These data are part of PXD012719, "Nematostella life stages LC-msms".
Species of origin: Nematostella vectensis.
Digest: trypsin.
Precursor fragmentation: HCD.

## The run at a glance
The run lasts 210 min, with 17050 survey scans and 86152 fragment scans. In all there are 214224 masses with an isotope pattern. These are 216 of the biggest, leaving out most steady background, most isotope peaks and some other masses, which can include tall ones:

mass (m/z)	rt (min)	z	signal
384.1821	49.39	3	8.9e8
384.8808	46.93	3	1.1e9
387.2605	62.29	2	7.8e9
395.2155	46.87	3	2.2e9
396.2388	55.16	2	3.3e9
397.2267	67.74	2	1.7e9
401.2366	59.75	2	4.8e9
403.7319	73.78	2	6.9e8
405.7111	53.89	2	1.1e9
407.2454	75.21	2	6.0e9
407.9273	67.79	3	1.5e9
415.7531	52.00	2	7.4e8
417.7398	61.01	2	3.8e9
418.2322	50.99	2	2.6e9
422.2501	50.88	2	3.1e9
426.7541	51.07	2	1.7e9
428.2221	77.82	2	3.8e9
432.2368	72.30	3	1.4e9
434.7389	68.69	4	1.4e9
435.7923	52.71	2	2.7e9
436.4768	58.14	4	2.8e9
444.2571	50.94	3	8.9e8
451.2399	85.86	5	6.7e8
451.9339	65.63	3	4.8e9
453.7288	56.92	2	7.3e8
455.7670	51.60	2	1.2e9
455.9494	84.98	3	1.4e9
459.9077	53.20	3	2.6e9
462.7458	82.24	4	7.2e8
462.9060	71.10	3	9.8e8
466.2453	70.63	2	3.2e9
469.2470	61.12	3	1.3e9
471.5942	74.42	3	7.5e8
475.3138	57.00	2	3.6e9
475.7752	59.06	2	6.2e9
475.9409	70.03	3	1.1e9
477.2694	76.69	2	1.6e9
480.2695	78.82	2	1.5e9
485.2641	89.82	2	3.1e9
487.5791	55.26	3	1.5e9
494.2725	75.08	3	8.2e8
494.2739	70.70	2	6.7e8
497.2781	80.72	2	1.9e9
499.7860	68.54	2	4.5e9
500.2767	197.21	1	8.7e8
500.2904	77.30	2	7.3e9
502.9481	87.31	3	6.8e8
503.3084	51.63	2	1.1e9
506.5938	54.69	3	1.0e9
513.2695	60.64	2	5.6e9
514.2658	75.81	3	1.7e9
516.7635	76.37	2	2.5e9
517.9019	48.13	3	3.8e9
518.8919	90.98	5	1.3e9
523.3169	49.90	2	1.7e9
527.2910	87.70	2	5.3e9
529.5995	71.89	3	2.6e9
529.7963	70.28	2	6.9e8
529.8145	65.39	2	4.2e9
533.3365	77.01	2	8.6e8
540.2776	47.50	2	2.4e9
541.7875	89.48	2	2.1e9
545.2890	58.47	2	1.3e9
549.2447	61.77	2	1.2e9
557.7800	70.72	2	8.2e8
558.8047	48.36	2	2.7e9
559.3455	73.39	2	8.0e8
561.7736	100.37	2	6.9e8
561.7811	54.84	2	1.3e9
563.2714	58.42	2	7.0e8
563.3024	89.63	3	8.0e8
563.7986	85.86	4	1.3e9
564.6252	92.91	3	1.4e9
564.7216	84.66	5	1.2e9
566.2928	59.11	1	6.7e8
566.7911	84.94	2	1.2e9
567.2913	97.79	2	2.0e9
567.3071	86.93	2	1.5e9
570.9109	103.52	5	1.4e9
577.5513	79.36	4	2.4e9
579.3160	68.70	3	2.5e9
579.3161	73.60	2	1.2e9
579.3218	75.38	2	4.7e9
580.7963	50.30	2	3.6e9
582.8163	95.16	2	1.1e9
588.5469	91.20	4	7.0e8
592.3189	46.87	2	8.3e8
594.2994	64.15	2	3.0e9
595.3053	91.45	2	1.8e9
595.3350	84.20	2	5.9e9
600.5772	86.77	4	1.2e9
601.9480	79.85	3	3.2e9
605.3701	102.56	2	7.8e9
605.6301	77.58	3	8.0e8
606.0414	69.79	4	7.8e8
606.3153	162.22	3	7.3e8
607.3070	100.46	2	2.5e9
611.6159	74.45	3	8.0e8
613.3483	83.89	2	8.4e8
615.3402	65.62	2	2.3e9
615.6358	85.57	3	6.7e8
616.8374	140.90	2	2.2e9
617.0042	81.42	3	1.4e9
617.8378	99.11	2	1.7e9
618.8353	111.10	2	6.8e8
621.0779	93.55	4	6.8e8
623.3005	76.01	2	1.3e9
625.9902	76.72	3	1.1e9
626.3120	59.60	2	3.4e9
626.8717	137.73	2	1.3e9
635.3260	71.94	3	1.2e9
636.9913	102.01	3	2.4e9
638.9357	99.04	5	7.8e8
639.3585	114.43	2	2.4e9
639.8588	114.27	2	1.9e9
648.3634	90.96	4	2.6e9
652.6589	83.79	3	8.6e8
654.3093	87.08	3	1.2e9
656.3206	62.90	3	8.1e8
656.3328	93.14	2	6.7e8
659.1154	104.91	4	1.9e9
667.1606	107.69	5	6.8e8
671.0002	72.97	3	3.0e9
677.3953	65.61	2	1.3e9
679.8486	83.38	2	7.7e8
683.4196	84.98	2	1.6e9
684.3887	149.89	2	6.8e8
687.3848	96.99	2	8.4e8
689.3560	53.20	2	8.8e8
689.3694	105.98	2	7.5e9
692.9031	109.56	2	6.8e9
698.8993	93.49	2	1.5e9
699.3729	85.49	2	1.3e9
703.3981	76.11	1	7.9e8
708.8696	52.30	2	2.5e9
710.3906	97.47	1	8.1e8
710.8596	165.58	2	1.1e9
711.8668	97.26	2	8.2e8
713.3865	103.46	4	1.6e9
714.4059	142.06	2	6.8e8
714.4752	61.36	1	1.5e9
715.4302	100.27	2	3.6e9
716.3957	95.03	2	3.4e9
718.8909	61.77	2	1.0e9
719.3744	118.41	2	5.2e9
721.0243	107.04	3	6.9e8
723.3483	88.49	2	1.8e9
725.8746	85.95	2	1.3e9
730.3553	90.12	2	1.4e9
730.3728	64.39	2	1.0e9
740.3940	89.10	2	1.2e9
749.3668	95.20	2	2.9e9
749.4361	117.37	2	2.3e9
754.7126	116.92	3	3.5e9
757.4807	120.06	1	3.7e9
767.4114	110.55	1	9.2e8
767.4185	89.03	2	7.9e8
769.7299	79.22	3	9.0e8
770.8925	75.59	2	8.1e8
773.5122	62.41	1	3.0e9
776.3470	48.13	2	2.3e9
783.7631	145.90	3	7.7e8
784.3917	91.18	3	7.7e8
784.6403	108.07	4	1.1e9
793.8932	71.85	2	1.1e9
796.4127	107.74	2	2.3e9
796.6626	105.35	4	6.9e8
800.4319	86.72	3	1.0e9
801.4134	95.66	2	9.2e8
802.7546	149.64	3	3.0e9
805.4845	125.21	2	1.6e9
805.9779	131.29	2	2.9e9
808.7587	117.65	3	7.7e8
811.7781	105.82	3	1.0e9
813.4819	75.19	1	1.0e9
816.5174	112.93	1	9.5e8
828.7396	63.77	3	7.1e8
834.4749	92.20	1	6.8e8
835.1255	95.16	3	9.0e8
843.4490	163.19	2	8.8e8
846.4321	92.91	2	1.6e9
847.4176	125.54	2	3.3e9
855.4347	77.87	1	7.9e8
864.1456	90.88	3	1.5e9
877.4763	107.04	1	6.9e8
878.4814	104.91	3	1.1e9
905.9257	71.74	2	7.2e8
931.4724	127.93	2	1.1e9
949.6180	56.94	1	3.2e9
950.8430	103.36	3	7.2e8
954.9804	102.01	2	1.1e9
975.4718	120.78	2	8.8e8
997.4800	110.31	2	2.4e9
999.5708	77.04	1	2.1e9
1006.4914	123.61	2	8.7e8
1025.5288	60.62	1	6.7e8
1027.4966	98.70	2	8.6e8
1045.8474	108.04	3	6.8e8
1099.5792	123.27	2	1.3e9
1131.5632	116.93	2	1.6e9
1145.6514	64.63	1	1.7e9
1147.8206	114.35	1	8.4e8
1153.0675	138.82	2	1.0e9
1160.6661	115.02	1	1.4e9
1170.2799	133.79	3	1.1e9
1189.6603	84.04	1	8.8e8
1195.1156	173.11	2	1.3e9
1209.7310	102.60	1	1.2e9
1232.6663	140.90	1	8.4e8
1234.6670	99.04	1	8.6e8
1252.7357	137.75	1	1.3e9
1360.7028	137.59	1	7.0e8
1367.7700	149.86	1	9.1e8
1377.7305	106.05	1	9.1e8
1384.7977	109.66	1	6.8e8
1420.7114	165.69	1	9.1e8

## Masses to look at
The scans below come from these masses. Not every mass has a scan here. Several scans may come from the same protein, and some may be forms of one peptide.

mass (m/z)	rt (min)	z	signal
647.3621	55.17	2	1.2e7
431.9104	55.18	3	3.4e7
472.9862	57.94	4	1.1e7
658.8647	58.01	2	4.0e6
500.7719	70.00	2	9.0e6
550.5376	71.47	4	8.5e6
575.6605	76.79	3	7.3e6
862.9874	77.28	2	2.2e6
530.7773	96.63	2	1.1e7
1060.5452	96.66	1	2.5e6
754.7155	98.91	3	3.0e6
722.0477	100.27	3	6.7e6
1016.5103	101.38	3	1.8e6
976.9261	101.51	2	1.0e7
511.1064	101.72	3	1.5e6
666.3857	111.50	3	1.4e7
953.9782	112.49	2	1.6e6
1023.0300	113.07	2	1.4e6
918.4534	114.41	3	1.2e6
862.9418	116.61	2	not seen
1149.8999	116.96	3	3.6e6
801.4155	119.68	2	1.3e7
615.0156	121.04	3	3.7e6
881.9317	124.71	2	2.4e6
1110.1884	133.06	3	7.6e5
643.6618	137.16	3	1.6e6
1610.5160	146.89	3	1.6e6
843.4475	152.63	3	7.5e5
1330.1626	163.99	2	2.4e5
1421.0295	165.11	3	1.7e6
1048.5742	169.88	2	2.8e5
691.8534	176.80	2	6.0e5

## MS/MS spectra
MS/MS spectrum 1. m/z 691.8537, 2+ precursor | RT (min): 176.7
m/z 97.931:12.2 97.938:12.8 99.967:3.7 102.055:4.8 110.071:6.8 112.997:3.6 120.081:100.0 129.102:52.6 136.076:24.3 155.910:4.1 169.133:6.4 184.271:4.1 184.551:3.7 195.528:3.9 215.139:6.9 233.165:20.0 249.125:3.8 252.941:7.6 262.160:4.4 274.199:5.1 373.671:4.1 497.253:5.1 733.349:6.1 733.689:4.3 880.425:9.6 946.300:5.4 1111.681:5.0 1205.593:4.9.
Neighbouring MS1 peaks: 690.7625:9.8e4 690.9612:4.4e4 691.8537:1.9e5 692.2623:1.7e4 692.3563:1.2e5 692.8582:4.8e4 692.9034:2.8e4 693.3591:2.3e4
Peaks accounted for: -
Best candidate: no reliable match

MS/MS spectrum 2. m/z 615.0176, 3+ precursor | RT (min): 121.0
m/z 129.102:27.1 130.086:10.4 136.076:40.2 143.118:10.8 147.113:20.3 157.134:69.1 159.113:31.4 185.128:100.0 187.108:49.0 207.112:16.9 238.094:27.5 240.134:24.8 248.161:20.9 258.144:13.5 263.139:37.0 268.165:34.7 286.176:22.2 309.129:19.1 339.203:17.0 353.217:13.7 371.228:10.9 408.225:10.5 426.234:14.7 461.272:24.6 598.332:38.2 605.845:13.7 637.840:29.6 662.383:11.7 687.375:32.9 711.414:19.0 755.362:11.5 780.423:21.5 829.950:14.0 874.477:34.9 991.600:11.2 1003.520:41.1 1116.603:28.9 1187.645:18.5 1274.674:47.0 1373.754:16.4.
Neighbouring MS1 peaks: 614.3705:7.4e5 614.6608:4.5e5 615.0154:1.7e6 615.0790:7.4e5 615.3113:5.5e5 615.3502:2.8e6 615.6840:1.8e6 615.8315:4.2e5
Peaks accounted for: y1-H2O at 129.102, y1-NH3 at 130.086, Imm-Y at 136.076, y1 at 147.113, a2 at 157.134, VS-CO internal at 159.113, b2 at 185.128, VS internal at 187.108, AVS-H2O internal at 240.134, AVS internal at 258.144, VSV-H2O internal at 268.165, VSV internal at 286.176, b4-H2O at 353.217, b4 at 371.228, y4 at 461.272, y5 at 598.332, y11^2 at 637.840, y12^2 at 687.375, y6 at 711.414, y14^2 at 780.423, y7 at 874.477, y8 at 1003.520, y9 at 1116.603, y10 at 1187.645, y11 at 1274.674, y12 at 1373.754
Best candidate: IAVSVVSALEYLHSNLK (confidence 99%)
Protein: mitogen-activated protein kinase kinase (NEMVEDRAFT_v1g237148, A7SDX6)

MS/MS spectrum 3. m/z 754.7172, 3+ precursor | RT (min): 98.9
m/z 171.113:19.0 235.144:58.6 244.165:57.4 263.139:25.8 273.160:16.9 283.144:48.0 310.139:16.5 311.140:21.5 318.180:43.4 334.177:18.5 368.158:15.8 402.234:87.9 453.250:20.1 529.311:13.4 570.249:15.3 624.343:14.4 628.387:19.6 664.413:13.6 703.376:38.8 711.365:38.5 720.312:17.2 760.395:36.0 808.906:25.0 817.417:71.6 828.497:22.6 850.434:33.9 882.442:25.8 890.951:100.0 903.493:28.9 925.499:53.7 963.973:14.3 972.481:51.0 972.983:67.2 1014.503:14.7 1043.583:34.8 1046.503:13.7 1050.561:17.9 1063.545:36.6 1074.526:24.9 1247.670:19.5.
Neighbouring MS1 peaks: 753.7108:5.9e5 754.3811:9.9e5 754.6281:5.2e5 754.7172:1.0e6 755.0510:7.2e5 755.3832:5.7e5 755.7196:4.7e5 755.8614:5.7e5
Peaks accounted for: b2 at 171.113, y2 at 244.165, FY-CO internal at 283.144, FY internal at 311.140, b3 at 318.180, GFY internal at 368.158, y4 at 529.311, y12^2 at 624.343, y14^2 at 703.376, y15^2 at 760.395, y16-NH3^2 at 808.906, y16^2 at 817.417, y7 at 828.497, y17-NH3^2 at 882.442, y17^2 at 890.951, y18-NH3^2 at 963.973, y18^2 at 972.481, y18^2 isotope at 972.983, y10 at 1043.583, y20^2 at 1074.526, y12 at 1247.670
Best candidate: LGFYFNNGTGFGSASIVREPK selected as M+1 (confidence 99%)
Protein: gamma-glutamylcyclotransferase (NEMVEDRAFT_v1g200847, A7RR27)

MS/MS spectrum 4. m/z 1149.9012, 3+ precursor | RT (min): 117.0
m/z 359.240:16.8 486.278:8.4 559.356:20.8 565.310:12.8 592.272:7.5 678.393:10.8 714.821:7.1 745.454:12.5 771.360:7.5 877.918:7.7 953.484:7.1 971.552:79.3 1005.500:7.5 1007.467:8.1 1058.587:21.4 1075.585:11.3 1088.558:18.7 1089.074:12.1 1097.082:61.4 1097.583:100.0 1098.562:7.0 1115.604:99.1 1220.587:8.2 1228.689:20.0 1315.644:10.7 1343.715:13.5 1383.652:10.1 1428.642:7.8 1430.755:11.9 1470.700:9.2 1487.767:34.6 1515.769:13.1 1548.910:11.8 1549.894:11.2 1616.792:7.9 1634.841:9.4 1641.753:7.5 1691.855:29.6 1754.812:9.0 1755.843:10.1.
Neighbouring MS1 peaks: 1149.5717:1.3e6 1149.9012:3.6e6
Peaks accounted for: y3 at 359.240, y9^2 at 486.278, y5 at 559.356, PELHD internal at 592.272, y7 at 745.454, b16^2 at 877.918, y9 at 971.552, b9 at 1005.500, y10 at 1058.587, y11-H2O at 1097.583, y11 at 1115.604, b11 at 1220.587, y12 at 1228.689, y13 at 1343.715, b12 at 1383.652, y14 at 1430.755, b13 at 1470.700, y15 at 1487.767, y31^2 at 1616.792, y16 at 1634.841, b15 at 1641.753, y17 at 1691.855, b16 at 1754.812
Best candidate: NVPELHDSLTNYSGNLGFGSDIGSPESVTVALR selected as M+2 (confidence 99%)
Protein: Ubiquitin carboxyl-terminal hydrolase (NEMVEDRAFT_v1g189407, A7SFZ8)

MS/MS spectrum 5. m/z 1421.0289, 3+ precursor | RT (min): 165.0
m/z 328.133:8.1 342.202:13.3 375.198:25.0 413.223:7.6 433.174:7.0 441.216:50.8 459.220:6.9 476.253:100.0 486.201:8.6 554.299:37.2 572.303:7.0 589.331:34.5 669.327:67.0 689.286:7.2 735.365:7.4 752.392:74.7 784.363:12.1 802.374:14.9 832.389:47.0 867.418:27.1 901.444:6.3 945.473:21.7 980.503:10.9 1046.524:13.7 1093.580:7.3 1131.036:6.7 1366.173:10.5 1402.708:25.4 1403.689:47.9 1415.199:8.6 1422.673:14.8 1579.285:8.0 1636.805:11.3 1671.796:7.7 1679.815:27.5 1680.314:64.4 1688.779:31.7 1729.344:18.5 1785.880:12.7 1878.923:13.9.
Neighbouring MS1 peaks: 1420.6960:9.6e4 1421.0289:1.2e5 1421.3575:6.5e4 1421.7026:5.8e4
Peaks accounted for: VEL internal at 342.202, b4 at 433.174, y4 at 476.253, b5-H2O at 486.201, b7 at 689.286, b8-H2O at 784.363, b8 at 802.374, b9 at 901.444, y24^2 at 1415.199, y29^2 at 1679.815, y29^2 isotope at 1680.314, y14 at 1688.779, y30^2 at 1729.344, y31^2 at 1785.880
Best candidate: SVMDAGQLVSDDLVVELIDDNLTKPEC[Carbamidomethyl]QNGWLLDGFPR selected as M+2 (confidence 60%)
Protein: Adenylate kinase (NEMVEDRAFT_v1g140375, A7T0G9), if the peptide is right

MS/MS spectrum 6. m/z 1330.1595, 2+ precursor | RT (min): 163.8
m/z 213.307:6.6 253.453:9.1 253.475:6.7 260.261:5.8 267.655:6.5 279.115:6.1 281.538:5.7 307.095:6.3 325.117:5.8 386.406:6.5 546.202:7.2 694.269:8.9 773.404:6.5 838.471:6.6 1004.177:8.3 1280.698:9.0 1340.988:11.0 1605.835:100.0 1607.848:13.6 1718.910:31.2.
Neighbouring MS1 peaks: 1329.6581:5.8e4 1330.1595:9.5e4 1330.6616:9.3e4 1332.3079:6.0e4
Peaks accounted for: -
Best candidate: unknown

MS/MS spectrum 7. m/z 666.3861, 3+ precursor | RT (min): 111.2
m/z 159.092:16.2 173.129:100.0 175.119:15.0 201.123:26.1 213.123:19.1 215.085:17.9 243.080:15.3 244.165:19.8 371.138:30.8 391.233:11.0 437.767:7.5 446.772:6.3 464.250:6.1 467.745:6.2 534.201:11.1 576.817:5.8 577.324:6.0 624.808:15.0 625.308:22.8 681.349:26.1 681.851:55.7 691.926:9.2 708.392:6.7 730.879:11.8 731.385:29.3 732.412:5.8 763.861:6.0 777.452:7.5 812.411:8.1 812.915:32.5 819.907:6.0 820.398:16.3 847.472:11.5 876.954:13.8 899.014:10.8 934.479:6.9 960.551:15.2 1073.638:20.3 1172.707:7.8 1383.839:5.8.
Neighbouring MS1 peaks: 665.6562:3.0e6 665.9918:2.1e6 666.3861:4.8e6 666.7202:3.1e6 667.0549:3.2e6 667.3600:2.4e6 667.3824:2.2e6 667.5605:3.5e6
Peaks accounted for: a2 at 173.129, b2 at 201.123, y2 at 244.165, y3 at 391.233, y12^2 at 691.926, y14^2 at 777.452, y7 at 847.472, y17^2 at 899.014, y8 at 960.551, y9 at 1073.638, y10 at 1172.707
Best candidate: TVSGVNGPLVILDNVKFPK (confidence 99%)
Protein: Vacuolar proton pump subunit B (NEMVEDRAFT_v1g99968, A7S0L1)

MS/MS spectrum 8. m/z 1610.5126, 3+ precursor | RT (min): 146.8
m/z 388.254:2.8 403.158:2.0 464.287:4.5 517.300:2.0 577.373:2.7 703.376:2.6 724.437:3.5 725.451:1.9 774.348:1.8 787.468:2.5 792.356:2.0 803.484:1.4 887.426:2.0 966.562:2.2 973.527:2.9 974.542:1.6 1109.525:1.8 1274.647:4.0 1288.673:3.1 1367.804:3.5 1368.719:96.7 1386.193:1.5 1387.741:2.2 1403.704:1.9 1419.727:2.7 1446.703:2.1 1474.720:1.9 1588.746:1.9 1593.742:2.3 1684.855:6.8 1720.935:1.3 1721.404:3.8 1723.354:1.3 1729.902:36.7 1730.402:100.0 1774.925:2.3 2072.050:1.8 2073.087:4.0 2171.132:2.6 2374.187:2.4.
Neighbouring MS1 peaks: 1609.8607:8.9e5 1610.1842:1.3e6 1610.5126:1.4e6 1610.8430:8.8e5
Peaks accounted for: -
Best candidate: no peptide assigned

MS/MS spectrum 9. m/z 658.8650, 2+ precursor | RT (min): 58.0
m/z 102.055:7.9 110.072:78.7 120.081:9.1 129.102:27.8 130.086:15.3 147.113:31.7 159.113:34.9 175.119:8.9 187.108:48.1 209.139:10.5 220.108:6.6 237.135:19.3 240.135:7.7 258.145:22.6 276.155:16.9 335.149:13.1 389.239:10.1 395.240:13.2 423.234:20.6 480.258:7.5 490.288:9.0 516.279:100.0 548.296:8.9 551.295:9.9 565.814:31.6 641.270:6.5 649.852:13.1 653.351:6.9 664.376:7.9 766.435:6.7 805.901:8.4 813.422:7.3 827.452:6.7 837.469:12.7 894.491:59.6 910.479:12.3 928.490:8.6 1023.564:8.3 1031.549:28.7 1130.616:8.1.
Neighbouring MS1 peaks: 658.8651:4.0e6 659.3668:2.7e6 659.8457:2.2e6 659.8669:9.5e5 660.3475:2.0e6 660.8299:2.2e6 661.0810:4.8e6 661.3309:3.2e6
Peaks accounted for: Imm-E at 102.055, Imm-H at 110.072, y1-H2O at 129.102, y1-NH3 at 130.086, y1 at 147.113, a2 at 159.113, b2 at 187.108, VH-CO internal at 209.139, VH internal at 237.135, y2-H2O at 258.145, y2 at 276.155, y3 at 389.239, a4 at 395.240, b4 at 423.234, b5 at 480.258, y4 at 490.288, y9^2 at 516.279, b6 at 551.295, y10^2 at 565.814, precursor-H2O^2 at 649.852, y5 at 653.351, b7 at 664.376, y6 at 766.435, y7 at 837.469, y8 at 894.491, b9-H2O at 910.479, b9 at 928.490, b10-H2O at 1023.564, y9 at 1031.549, y10 at 1130.616
Best candidate: SVVHGALYTLEK (confidence 99%)
Protein: gamma-glutamylcyclotransferase (NEMVEDRAFT_v1g200847, A7RR27)

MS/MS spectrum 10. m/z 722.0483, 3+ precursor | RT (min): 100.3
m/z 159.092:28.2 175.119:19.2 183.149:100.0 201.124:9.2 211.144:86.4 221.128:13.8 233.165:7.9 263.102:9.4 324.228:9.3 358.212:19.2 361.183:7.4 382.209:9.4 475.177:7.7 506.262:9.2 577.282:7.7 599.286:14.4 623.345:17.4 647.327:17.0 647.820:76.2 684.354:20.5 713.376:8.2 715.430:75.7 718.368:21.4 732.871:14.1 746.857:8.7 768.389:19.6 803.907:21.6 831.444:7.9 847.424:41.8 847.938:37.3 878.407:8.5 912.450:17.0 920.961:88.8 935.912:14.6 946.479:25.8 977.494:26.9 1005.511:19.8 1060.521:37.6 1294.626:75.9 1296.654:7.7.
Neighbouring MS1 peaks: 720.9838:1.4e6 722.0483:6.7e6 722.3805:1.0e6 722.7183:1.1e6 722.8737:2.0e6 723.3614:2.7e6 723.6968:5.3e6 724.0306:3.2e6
Peaks accounted for: y1 at 175.119, a2 at 183.149, b2 at 211.144, b3 at 324.228, PIF internal at 358.212, y10^2 at 599.286, y5 at 647.327, y11^2 at 647.820, y19^3 at 684.354, y6 at 718.368, y13^2 at 732.871, y14^2 at 768.389, y15^2 at 803.907, y7 at 831.444, y16^2 at 847.424, y17-NH3^2 at 912.450, y17^2 at 920.961, y8 at 946.479, y18^2 at 977.494, y9 at 1060.521, y11 at 1294.626
Best candidate: IPIFSAAGLPHNDIAAQIC[Carbamidomethyl]R (confidence 99%)
Protein: Vacuolar proton pump subunit B (NEMVEDRAFT_v1g99968, A7S0L1)

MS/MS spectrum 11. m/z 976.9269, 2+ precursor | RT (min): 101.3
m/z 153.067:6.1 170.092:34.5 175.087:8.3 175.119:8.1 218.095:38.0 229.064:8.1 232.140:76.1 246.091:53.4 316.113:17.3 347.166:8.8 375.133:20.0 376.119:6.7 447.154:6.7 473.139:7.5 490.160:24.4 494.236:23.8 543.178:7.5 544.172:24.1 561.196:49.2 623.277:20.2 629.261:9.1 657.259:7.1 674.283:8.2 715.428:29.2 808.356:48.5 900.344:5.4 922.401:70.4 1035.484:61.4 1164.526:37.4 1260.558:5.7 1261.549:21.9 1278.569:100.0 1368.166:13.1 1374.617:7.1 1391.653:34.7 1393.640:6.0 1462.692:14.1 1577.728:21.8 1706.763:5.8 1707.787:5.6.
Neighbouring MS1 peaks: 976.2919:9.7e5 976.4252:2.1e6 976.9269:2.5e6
Peaks accounted for: y1 at 175.119, a2 at 218.095, b2-NH3 at 229.064, y2 at 232.140, b2 at 246.091, EDA internal at 316.113, y3 at 347.166, b3 at 375.133, MED internal at 376.119, MEDA internal at 447.154, b4 at 490.160, y4 at 494.236, b5-NH3 at 544.172, b5 at 561.196, y5 at 623.277, b6-NH3 at 657.259, b6 at 674.283, y7 at 808.356, b8-NH3 at 900.344, y11-H2O at 1261.549, y12-H2O at 1374.617
Best candidate: NMEDAINELDGQEFDGR (confidence 90%)
Protein: Serine/arginine-rich splicing factor 2 (NEMVEDRAFT_v1g172093, A7SMB0)

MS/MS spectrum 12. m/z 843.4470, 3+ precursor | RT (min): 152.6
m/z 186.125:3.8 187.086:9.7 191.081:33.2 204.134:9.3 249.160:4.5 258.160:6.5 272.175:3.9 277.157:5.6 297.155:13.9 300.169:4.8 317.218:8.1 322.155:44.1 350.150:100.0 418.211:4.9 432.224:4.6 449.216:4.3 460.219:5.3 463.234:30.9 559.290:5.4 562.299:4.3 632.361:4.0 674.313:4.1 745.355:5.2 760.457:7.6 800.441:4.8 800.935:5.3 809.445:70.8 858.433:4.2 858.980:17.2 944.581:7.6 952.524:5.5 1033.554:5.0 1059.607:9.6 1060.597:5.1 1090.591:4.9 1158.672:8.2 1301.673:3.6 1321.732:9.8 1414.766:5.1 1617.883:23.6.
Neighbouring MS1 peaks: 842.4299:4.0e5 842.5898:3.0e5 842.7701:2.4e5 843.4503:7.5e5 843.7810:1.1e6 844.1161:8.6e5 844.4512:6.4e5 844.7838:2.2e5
Peaks accounted for: y2-H2O at 186.125, y2 at 204.134, IY-CO internal at 249.160, WI-CO internal at 272.175, IY internal at 277.157, PAQ internal at 297.155, WI internal at 300.169, y3 at 317.218, a2 at 322.155, b2 at 350.150, YWV internal at 449.216, PAQY internal at 460.219, b3 at 463.234, PAQYV internal at 559.290, IYWV internal at 562.299, y6 at 632.361, PAQYVD internal at 674.313, y7 at 760.457, y15-H2O^2 at 800.441, y15-NH3^2 at 800.935, y15^2 at 809.445, y16^2 at 858.980, y9 at 944.581, y18^2 at 1033.554, y10 at 1059.607, y11 at 1158.672, y12 at 1321.732, y15 at 1617.883
Best candidate: YWIYWVPAQYVDAIKDTVLGK (confidence 99%)
Protein: Ubiquitin-like domain-containing protein (NEMVEDRAFT_v1g93761, A7RUD6)

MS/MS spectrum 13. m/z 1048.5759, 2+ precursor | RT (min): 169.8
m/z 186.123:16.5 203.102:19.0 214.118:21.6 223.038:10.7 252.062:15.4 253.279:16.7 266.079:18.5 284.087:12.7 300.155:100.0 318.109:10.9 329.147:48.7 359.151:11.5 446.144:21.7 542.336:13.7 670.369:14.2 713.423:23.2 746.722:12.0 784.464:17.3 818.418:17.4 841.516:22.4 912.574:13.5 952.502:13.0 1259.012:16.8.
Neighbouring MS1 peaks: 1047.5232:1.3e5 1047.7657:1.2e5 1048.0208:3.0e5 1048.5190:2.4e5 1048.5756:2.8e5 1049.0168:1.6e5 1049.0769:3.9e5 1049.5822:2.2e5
Peaks accounted for: a2 at 186.123, y2 at 203.102, b2 at 214.118, y3 at 300.155, b3 at 329.147, y6 at 670.369, PFLIEL internal at 713.423
Best candidate: NVDVASWLAPFLIELKPPS (confidence 90%)
Protein: mitogen-activated protein kinase kinase (NEMVEDRAFT_v1g237148, A7SDX6)

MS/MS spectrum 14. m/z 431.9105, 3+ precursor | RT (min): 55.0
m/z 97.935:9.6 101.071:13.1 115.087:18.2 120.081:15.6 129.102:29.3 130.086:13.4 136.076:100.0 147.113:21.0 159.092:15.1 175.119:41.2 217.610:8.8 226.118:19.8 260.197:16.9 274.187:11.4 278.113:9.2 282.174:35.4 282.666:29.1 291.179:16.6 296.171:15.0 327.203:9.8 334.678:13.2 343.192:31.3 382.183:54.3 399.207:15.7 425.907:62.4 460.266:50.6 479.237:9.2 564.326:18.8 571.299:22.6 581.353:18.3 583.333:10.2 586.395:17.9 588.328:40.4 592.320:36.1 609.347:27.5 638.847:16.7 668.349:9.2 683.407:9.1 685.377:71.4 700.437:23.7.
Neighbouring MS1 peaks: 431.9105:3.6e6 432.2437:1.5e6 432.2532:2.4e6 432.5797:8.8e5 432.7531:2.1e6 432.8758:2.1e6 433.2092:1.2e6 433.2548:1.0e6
Peaks accounted for: a1 at 101.071, Imm-W at 159.092, y1 at 175.119, PQ internal at 226.118, y2 at 274.187, b5-H2O^2 at 296.171, y5-NH3^2 at 334.678, y5^2 at 343.192, b3-NH3 at 382.183, b3 at 399.207, precursor-H2O^3 at 425.907, y3 at 460.266, b4-NH3 at 479.237, y4-NH3 at 571.299, a5 at 581.353, y9^2 at 583.333, y4 at 588.328, b5-NH3 at 592.320, b5 at 609.347, y5-NH3 at 668.349, y5 at 685.377
Best candidate: QNRPIPQWVR (confidence 99%)
Protein: Large ribosomal subunit protein eL39 (NEMVEDRAFT_v1g245805, A7SK41)

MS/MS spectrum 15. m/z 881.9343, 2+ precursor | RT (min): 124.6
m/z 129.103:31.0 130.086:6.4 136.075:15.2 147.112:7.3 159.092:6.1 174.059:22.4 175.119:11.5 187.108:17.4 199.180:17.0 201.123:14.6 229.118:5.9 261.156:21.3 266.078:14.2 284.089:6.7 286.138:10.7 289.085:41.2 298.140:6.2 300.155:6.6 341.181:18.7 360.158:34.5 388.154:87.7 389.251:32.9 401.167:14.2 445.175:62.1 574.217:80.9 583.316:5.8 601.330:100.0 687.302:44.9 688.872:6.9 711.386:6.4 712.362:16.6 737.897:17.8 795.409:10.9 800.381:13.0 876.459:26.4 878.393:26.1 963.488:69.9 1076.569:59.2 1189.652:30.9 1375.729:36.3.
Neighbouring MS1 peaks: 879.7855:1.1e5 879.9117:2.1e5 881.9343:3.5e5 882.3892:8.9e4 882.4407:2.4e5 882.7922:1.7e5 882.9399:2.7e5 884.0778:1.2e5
Peaks accounted for: y1-H2O at 129.103, y1-NH3 at 130.086, y1 at 147.112, b1 at 174.059, y2-NH3 at 187.108, LS internal at 201.123, y3 at 261.156, VGE internal at 286.138, b2 at 289.085, GEL internal at 300.155, PDK internal at 341.181, a3 at 360.158, b3 at 388.154, y4 at 389.251, DVGE internal at 401.167, b4 at 445.175, b5 at 574.217, y6-H2O at 583.316, y6 at 601.330, b6 at 687.302, y7-H2O at 711.386, y7-NH3 at 712.362, y14^2 at 737.897, y15^2 at 795.409, b7 at 800.381, y8 at 876.459, y9 at 963.488, y10 at 1076.569, y11 at 1189.652, y13 at 1375.729
Best candidate: [Acetyl]-MDVGELLSFQPDKGGK (confidence 99%)
Protein: Beta-catenin-like protein 1 (NEMVEDRAFT_v1g186817, A7S818)

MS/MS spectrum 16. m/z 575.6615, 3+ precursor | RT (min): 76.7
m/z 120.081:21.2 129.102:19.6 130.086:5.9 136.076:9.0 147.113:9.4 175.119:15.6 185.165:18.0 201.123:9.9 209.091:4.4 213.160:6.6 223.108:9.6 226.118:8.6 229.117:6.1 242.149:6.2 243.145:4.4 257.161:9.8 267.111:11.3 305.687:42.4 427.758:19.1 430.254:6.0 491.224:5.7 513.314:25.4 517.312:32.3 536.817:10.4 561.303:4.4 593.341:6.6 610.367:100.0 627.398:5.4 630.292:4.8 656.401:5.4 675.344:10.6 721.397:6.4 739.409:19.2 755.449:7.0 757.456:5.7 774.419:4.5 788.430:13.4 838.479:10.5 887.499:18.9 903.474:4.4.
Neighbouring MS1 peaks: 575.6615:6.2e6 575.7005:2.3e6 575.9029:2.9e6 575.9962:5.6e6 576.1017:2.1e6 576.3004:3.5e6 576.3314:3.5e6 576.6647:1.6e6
Peaks accounted for: Imm-F at 120.081, y1 at 175.119, a2 at 185.165, VE-CO internal at 201.123, b2 at 213.160, PQ internal at 226.118, VE internal at 229.117, QI internal at 242.149, NK internal at 243.145, y4^2 at 257.161, y5^2 at 305.687, y4 at 513.314, y5-NH3 at 593.341, y5 at 610.367, y6-H2O at 721.397, y6 at 739.409, b7 at 788.430, y7 at 838.479, b8 at 887.499
Best candidate: VINKFEGVVEPPQIR (confidence 99%)
Protein: Thioredoxin domain-containing protein (NEMVEDRAFT_v1g79012, A7REX0)

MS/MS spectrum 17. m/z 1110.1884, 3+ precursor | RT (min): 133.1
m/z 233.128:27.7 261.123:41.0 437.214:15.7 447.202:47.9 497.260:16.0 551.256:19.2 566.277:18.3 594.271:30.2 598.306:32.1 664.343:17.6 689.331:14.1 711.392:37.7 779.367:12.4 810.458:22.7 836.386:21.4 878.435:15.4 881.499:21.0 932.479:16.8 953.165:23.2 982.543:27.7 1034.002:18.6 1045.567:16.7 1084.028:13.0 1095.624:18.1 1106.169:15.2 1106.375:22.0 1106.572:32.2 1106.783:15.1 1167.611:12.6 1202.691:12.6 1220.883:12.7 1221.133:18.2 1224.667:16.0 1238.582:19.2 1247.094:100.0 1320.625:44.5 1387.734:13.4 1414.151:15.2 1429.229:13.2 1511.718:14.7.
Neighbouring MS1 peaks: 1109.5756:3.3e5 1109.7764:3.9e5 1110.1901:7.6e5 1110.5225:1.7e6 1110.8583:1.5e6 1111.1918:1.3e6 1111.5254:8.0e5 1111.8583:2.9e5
Peaks accounted for: PY-CO internal at 233.128, PY internal at 261.123, PYW internal at 447.202, y4 at 497.260, PYWF internal at 594.271, y5 at 598.306, b5 at 689.331, y6 at 711.392, y7 at 810.458, b6 at 836.386, y8 at 881.499, y9 at 982.543, y19^2 at 1034.002, y10 at 1095.624, y11 at 1224.667, y23-NH3^2 at 1238.582, y23^2 at 1247.094, y24^2 at 1320.625, y12 at 1387.734
Best candidate: LEPYWFPDDVGSNNSGYYELTAVLTHQGR (confidence 90%)
Protein: Ubiquitin carboxyl-terminal hydrolase (NEMVEDRAFT_v1g189407, A7SFZ8)

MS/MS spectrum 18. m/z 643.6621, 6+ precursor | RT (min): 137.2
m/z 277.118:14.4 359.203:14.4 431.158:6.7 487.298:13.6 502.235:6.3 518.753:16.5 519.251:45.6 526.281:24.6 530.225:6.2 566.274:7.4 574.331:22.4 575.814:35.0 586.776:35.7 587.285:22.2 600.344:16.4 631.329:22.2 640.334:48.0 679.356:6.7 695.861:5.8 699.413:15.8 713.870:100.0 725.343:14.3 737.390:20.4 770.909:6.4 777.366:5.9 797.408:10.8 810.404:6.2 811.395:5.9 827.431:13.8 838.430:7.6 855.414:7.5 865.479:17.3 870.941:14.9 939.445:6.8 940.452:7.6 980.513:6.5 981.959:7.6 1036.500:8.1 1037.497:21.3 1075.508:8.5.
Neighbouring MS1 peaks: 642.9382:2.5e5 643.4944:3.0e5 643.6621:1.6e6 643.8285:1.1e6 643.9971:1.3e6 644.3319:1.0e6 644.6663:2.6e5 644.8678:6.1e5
Peaks accounted for: -
Best candidate: unassigned

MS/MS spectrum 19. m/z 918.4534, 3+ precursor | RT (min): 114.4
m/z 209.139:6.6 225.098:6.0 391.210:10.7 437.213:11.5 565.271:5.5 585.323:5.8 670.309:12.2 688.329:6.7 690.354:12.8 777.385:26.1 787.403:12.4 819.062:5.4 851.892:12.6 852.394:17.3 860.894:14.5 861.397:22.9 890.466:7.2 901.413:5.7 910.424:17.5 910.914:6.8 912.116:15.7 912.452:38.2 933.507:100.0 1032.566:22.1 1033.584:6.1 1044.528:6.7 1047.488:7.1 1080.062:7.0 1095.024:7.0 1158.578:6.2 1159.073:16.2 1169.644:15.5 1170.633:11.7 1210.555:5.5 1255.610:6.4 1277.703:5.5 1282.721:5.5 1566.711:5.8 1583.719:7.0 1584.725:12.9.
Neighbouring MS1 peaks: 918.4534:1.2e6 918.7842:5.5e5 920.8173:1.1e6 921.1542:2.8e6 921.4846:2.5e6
Peaks accounted for: b4 at 437.213, b6 at 565.271, y11^2 at 585.323, b12^2 at 670.309, b15-H2O^2 at 851.892, b15-H2O^2 isotope at 852.394, b15^2 at 860.894, b15^2 isotope at 861.397, b16-H2O^2 at 901.413, b16^2 at 910.424, precursor-H2O^3 at 912.116, precursor-NH3^3 at 912.452, y9 at 933.507, y10 at 1032.566, b10 at 1047.488, y21^2 at 1158.578, y21^2 isotope at 1159.073, y11 at 1169.644, b11 at 1210.555, y23^2 at 1255.610, y12 at 1282.721, b14 at 1583.719, b14 isotope at 1584.725
Best candidate: ELGHGAYGYVYEMLHVPTSTVMAVK selected as M+1 (confidence 90%)
Protein: mitogen-activated protein kinase kinase (NEMVEDRAFT_v1g237148, A7SDX6)

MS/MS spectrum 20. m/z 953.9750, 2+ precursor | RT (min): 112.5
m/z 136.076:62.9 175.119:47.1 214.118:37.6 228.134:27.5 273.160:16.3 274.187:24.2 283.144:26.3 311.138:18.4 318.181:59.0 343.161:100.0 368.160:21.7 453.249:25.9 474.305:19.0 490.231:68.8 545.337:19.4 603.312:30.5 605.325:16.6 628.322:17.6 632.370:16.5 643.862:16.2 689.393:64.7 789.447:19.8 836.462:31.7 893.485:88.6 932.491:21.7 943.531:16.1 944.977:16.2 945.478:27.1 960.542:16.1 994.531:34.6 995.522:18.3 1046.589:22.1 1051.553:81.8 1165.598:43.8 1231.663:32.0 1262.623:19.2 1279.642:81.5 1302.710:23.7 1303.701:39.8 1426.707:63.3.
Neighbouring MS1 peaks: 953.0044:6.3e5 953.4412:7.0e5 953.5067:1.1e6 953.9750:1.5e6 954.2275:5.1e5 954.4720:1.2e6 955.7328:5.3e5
Peaks accounted for: Imm-Y at 136.076, y1 at 175.119, y2 at 274.187, FY-CO internal at 283.144, FY internal at 311.138, b3 at 318.181, GFY internal at 368.160, y4 at 474.305, y5 at 545.337, b5 at 628.322, y6 at 632.370, y7 at 689.393, y8 at 836.462, y9 at 893.485, precursor-H2O^2 at 944.977, precursor-H2O^2 isotope at 945.478, y10 at 994.531, y11 at 1051.553, y12 at 1165.598, y13-NH3 at 1262.623, y13 at 1279.642, y14 at 1426.707
Best candidate: LGFYFNNGTGFGSASIVR (confidence 99%)
Protein: gamma-glutamylcyclotransferase (NEMVEDRAFT_v1g200847, A7RR27)

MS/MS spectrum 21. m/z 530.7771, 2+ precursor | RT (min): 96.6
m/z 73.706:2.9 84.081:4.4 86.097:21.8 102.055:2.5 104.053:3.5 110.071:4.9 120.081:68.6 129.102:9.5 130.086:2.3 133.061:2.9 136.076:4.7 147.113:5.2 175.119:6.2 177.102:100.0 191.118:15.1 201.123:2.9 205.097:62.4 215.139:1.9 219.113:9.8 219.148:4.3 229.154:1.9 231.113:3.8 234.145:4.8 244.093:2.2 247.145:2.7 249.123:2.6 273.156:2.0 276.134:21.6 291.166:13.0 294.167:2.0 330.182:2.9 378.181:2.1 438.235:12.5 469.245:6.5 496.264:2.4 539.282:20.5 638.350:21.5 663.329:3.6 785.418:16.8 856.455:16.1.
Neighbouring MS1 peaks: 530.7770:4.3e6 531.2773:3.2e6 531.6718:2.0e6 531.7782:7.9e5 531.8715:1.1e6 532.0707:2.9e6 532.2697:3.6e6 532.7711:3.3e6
Peaks accounted for: Imm-K-NH3 at 84.081, Imm-F at 120.081, y1-H2O at 129.102, y1-NH3 at 130.086, y1 at 147.113, a2 at 177.102, FA-CO internal at 191.118, VT internal at 201.123, b2 at 205.097, FA internal at 219.113, FV-CO internal at 219.148, TF-H2O internal at 231.113, y2 at 234.145, FV internal at 247.145, TF internal at 249.123, y3-H2O at 273.156, b3 at 276.134, y3 at 291.166, y4 at 438.235, y5 at 539.282, y6 at 638.350, y7 at 785.418, y8 at 856.455
Best candidate: GFAFVTFGSK (confidence 99%)
Protein: Serine/arginine-rich splicing factor 2 (NEMVEDRAFT_v1g172093, A7SMB0)

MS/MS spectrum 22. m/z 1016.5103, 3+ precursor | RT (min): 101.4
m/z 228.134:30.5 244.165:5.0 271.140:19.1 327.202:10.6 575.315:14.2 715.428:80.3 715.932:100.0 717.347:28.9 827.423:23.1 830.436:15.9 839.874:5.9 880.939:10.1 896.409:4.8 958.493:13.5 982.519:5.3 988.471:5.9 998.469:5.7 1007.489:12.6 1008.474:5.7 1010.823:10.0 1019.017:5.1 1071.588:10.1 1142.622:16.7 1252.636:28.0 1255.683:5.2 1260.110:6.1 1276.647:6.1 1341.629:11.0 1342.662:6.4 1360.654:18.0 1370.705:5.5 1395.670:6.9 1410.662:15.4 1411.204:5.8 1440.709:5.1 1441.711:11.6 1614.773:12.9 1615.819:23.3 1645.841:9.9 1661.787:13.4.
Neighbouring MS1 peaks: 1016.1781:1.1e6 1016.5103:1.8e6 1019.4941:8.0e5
Peaks accounted for: b2 at 228.134, b3 at 327.202, y7 at 717.347, y8 at 830.436, b14^2 at 839.874, b15^2 at 896.409, y9 at 958.493, b17^2 at 988.471, y10 at 1071.588, y11 at 1142.622, y22^2 at 1252.636, y12 at 1255.683, y24^2 at 1360.654
Best candidate: NIVSEPIEEHDDYHILALQLGPTEASR selected as M+1 (confidence 90%)
Protein: Ubiquitin-like domain-containing protein (NEMVEDRAFT_v1g93761, A7RUD6)

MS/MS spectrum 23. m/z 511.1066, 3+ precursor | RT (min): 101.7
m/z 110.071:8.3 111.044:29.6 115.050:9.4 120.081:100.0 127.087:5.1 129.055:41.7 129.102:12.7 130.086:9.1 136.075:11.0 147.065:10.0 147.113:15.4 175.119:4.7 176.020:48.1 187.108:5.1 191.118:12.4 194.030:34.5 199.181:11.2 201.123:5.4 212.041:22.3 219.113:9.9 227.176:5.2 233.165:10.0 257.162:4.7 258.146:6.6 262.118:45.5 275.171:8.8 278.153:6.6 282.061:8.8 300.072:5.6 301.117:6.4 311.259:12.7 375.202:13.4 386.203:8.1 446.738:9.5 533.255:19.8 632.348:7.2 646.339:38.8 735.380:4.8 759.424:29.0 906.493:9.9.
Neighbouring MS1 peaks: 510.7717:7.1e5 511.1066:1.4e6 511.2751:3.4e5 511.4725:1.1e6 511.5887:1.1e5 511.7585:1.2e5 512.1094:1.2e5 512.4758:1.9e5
Peaks accounted for: -
Best candidate: unknown

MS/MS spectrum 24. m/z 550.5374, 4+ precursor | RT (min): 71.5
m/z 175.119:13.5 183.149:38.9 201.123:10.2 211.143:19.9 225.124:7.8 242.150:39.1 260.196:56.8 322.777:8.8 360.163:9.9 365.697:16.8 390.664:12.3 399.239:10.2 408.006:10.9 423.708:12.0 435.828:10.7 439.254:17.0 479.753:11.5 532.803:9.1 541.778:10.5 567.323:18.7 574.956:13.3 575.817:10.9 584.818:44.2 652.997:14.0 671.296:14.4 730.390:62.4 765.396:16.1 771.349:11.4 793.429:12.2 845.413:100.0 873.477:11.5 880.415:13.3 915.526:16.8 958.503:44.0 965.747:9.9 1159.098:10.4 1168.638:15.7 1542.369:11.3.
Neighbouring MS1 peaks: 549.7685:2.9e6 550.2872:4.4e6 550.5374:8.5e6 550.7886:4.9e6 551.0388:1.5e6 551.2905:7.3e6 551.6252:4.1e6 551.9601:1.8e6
Peaks accounted for: y1 at 175.119, PL-CO internal at 183.149, PL internal at 211.143, b2-NH3 at 225.124, b2 at 242.150, y5^2 at 365.697, PLID internal at 439.254, y7^2 at 479.753, y4 at 567.323, y14^3 at 574.956, y9-H2O^2 at 575.817, y9^2 at 584.818, y16^3 at 652.997, y5 at 730.390, y6 at 845.413, y7 at 958.503, y9 at 1168.638
Best candidate: LQAYHSQTTPLIDYYTKR selected as M+1 (confidence 99%)
Protein: Adenylate kinase (NEMVEDRAFT_v1g140375, A7T0G9)

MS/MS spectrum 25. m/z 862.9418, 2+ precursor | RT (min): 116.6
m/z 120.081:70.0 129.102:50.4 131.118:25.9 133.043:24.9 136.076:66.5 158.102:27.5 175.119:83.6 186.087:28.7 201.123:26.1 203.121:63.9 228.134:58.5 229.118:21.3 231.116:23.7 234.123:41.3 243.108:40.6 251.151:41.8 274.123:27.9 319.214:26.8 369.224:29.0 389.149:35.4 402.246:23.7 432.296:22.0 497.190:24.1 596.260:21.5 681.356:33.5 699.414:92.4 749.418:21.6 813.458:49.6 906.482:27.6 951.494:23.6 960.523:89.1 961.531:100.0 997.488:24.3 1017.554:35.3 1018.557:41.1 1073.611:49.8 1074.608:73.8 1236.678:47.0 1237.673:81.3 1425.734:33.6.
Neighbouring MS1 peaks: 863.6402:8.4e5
Peaks accounted for: Imm-F at 120.081, y1-H2O at 129.102, Imm-C(cam) at 133.043, y2-NH3 at 201.123, b2 at 274.123, b3 at 389.149, y10 at 1017.554, y10 isotope at 1018.557
Best candidate: LC[Carbamidomethyl]DFGISGQLVDSLAK selected as M+2 (confidence 60%)
Protein: mitogen-activated protein kinase kinase (NEMVEDRAFT_v1g237148, A7SDX6), if the peptide is right

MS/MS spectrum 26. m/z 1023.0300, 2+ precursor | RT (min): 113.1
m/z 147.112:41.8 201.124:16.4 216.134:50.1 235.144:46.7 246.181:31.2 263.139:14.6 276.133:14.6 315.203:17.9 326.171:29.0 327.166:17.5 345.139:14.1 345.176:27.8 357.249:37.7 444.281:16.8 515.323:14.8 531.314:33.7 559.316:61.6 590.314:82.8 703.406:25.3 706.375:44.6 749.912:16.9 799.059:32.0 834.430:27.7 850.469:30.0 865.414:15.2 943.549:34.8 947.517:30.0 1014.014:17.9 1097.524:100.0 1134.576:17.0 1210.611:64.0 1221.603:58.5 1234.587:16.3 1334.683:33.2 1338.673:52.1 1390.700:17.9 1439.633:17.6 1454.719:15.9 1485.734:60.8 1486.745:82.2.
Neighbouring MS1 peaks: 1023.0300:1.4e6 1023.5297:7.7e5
Peaks accounted for: y1 at 147.112, LS internal at 201.124, b2 at 216.134, y2 at 246.181, FQ internal at 276.133, b3-H2O at 327.166, SQE internal at 345.139, b3 at 345.176, a5 at 531.314, b5 at 559.316, y5 at 590.314, y6 at 703.406, b6 at 706.375, b7 at 834.430, y7 at 850.469, b8 at 947.517, precursor-NH3^2 at 1014.014, y9 at 1097.524, y10 at 1210.611, y11 at 1338.673, b12 at 1454.719, y12 at 1485.734, y12 isotope at 1486.745
Best candidate: SKETLFQLSC[Carbamidomethyl]FISQEVK selected as M+1 (confidence 99%)
Protein: Ubiquitin carboxyl-terminal hydrolase (NEMVEDRAFT_v1g189407, A7SFZ8)

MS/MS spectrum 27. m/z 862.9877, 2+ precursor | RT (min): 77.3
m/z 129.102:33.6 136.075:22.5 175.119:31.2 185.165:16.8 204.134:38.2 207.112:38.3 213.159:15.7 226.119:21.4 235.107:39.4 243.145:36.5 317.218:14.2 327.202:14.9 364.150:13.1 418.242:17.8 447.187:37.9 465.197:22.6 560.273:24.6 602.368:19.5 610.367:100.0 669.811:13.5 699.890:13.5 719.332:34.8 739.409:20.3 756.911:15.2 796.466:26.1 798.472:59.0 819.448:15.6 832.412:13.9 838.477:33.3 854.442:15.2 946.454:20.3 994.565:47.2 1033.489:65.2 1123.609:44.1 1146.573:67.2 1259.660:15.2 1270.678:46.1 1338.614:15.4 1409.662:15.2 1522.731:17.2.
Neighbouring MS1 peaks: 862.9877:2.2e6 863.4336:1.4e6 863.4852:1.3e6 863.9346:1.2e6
Same neutral mass as scan 16, at another charge. The peaks in common include scan 16's b2, y1, y5, y6 and y7.
Peaks accounted for: y1 at 175.119, a2 at 185.165, b2 at 213.159, b3 at 327.202, b5 at 602.368, y5 at 610.367, y12^2 at 699.890, y6 at 739.409, y13^2 at 756.911, y7 at 838.477, y9 at 994.565, y10 at 1123.609, y11 at 1270.678
Best candidate: VINKFEGVVEPPQIR (confidence 99%)
Protein: Thioredoxin domain-containing protein (NEMVEDRAFT_v1g79012, A7REX0)

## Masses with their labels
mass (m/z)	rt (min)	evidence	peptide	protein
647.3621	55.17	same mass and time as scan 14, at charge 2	QNRPIPQWVR	Large ribosomal subunit protein eL39 (A7SK41)
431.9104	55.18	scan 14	QNRPIPQWVR	Large ribosomal subunit protein eL39 (A7SK41)
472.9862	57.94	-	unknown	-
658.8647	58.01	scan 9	SVVHGALYTLEK	gamma-glutamylcyclotransferase (A7RR27)
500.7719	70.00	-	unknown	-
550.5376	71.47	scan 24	LQAYHSQTTPLIDYYTKR selected as M+1	Adenylate kinase (A7T0G9)
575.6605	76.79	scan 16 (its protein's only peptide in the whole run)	VINKFEGVVEPPQIR	Thioredoxin domain-containing protein (A7REX0) (rests on one peptide)
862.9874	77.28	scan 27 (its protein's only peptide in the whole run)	VINKFEGVVEPPQIR	Thioredoxin domain-containing protein (A7REX0) (rests on one peptide)
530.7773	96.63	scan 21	GFAFVTFGSK	Serine/arginine-rich splicing factor 2 (A7SMB0)
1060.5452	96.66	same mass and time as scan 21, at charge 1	GFAFVTFGSK	Serine/arginine-rich splicing factor 2 (A7SMB0)
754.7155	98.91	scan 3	LGFYFNNGTGFGSASIVREPK selected as M+1	gamma-glutamylcyclotransferase (A7RR27)
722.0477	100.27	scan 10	IPIFSAAGLPHNDIAAQIC[Carbamidomethyl]R	Vacuolar proton pump subunit B (A7S0L1)
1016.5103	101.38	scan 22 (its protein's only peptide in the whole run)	NIVSEPIEEHDDYHILALQLGPTEASR selected as M+1	Ubiquitin-like domain-containing protein (A7RUD6) (rests on one peptide)
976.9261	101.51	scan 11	NMEDAINELDGQEFDGR	Serine/arginine-rich splicing factor 2 (A7SMB0)
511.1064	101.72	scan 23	unknown	-
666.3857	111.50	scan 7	TVSGVNGPLVILDNVKFPK	Vacuolar proton pump subunit B (A7S0L1)
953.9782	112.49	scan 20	LGFYFNNGTGFGSASIVR	gamma-glutamylcyclotransferase (A7RR27)
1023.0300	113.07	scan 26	SKETLFQLSC[Carbamidomethyl]FISQEVK selected as M+1	Ubiquitin carboxyl-terminal hydrolase (A7SFZ8)
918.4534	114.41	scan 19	ELGHGAYGYVYEMLHVPTSTVMAVK selected as M+1	mitogen-activated protein kinase kinase (A7SDX6)
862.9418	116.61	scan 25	LC[Carbamidomethyl]DFGISGQLVDSLAK selected as M+2 (uncertain)	mitogen-activated protein kinase kinase (A7SDX6), if the peptide is right
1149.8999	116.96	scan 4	NVPELHDSLTNYSGNLGFGSDIGSPESVTVALR selected as M+2	Ubiquitin carboxyl-terminal hydrolase (A7SFZ8)
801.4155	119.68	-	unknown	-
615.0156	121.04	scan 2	IAVSVVSALEYLHSNLK	mitogen-activated protein kinase kinase (A7SDX6)
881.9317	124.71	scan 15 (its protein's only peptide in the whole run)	[Acetyl]-MDVGELLSFQPDKGGK	Beta-catenin-like protein 1 (A7S818) (rests on one peptide)
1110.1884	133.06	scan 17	LEPYWFPDDVGSNNSGYYELTAVLTHQGR	Ubiquitin carboxyl-terminal hydrolase (A7SFZ8)
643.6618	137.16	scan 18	unknown	-
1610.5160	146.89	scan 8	unknown	-
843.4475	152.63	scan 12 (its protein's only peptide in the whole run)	YWIYWVPAQYVDAIKDTVLGK	Ubiquitin-like domain-containing protein (A7RUD6) (rests on one peptide)
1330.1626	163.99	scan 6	unknown	-
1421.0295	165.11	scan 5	SVMDAGQLVSDDLVVELIDDNLTKPEC[Carbamidomethyl]QNGWLLDGFPR selected as M+2 (uncertain)	Adenylate kinase (A7T0G9), if the peptide is right
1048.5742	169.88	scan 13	NVDVASWLAPFLIELKPPS	mitogen-activated protein kinase kinase (A7SDX6)
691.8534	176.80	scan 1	unknown	-

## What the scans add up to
- Scans 2, 13 and 19: 3 peptides of mitogen-activated protein kinase kinase (NEMVEDRAFT_v1g237148, A7SDX6). These scans cover residues 63-87, 164-180 and 327-345 of its 345 residues. Scan 25 may belong here too.
- Scans 3, 9 and 20: 3 peptides of gamma-glutamylcyclotransferase (NEMVEDRAFT_v1g200847, A7RR27). These scans cover residues 26-58 of its 140 residues.
- Scans 4, 17 and 26: 3 peptides of Ubiquitin carboxyl-terminal hydrolase (NEMVEDRAFT_v1g189407, A7SFZ8). These scans cover residues 125-157, 261-277 and 392-420 of its 474 residues.
- Scans 7 and 10: 2 peptides of Vacuolar proton pump subunit B (NEMVEDRAFT_v1g99968, A7S0L1). These scans cover residues 30-48 and 170-189 of its 491 residues.
- Scans 11 and 21: 2 peptides of Serine/arginine-rich splicing factor 2 (NEMVEDRAFT_v1g172093, A7SMB0). These scans cover residues 46-55 and 57-73 of its 139 residues.
- Scans 12 and 22: 2 peptides of Ubiquitin-like domain-containing protein (NEMVEDRAFT_v1g93761, A7RUD6). These scans cover residues 194-241 of its 245 residues.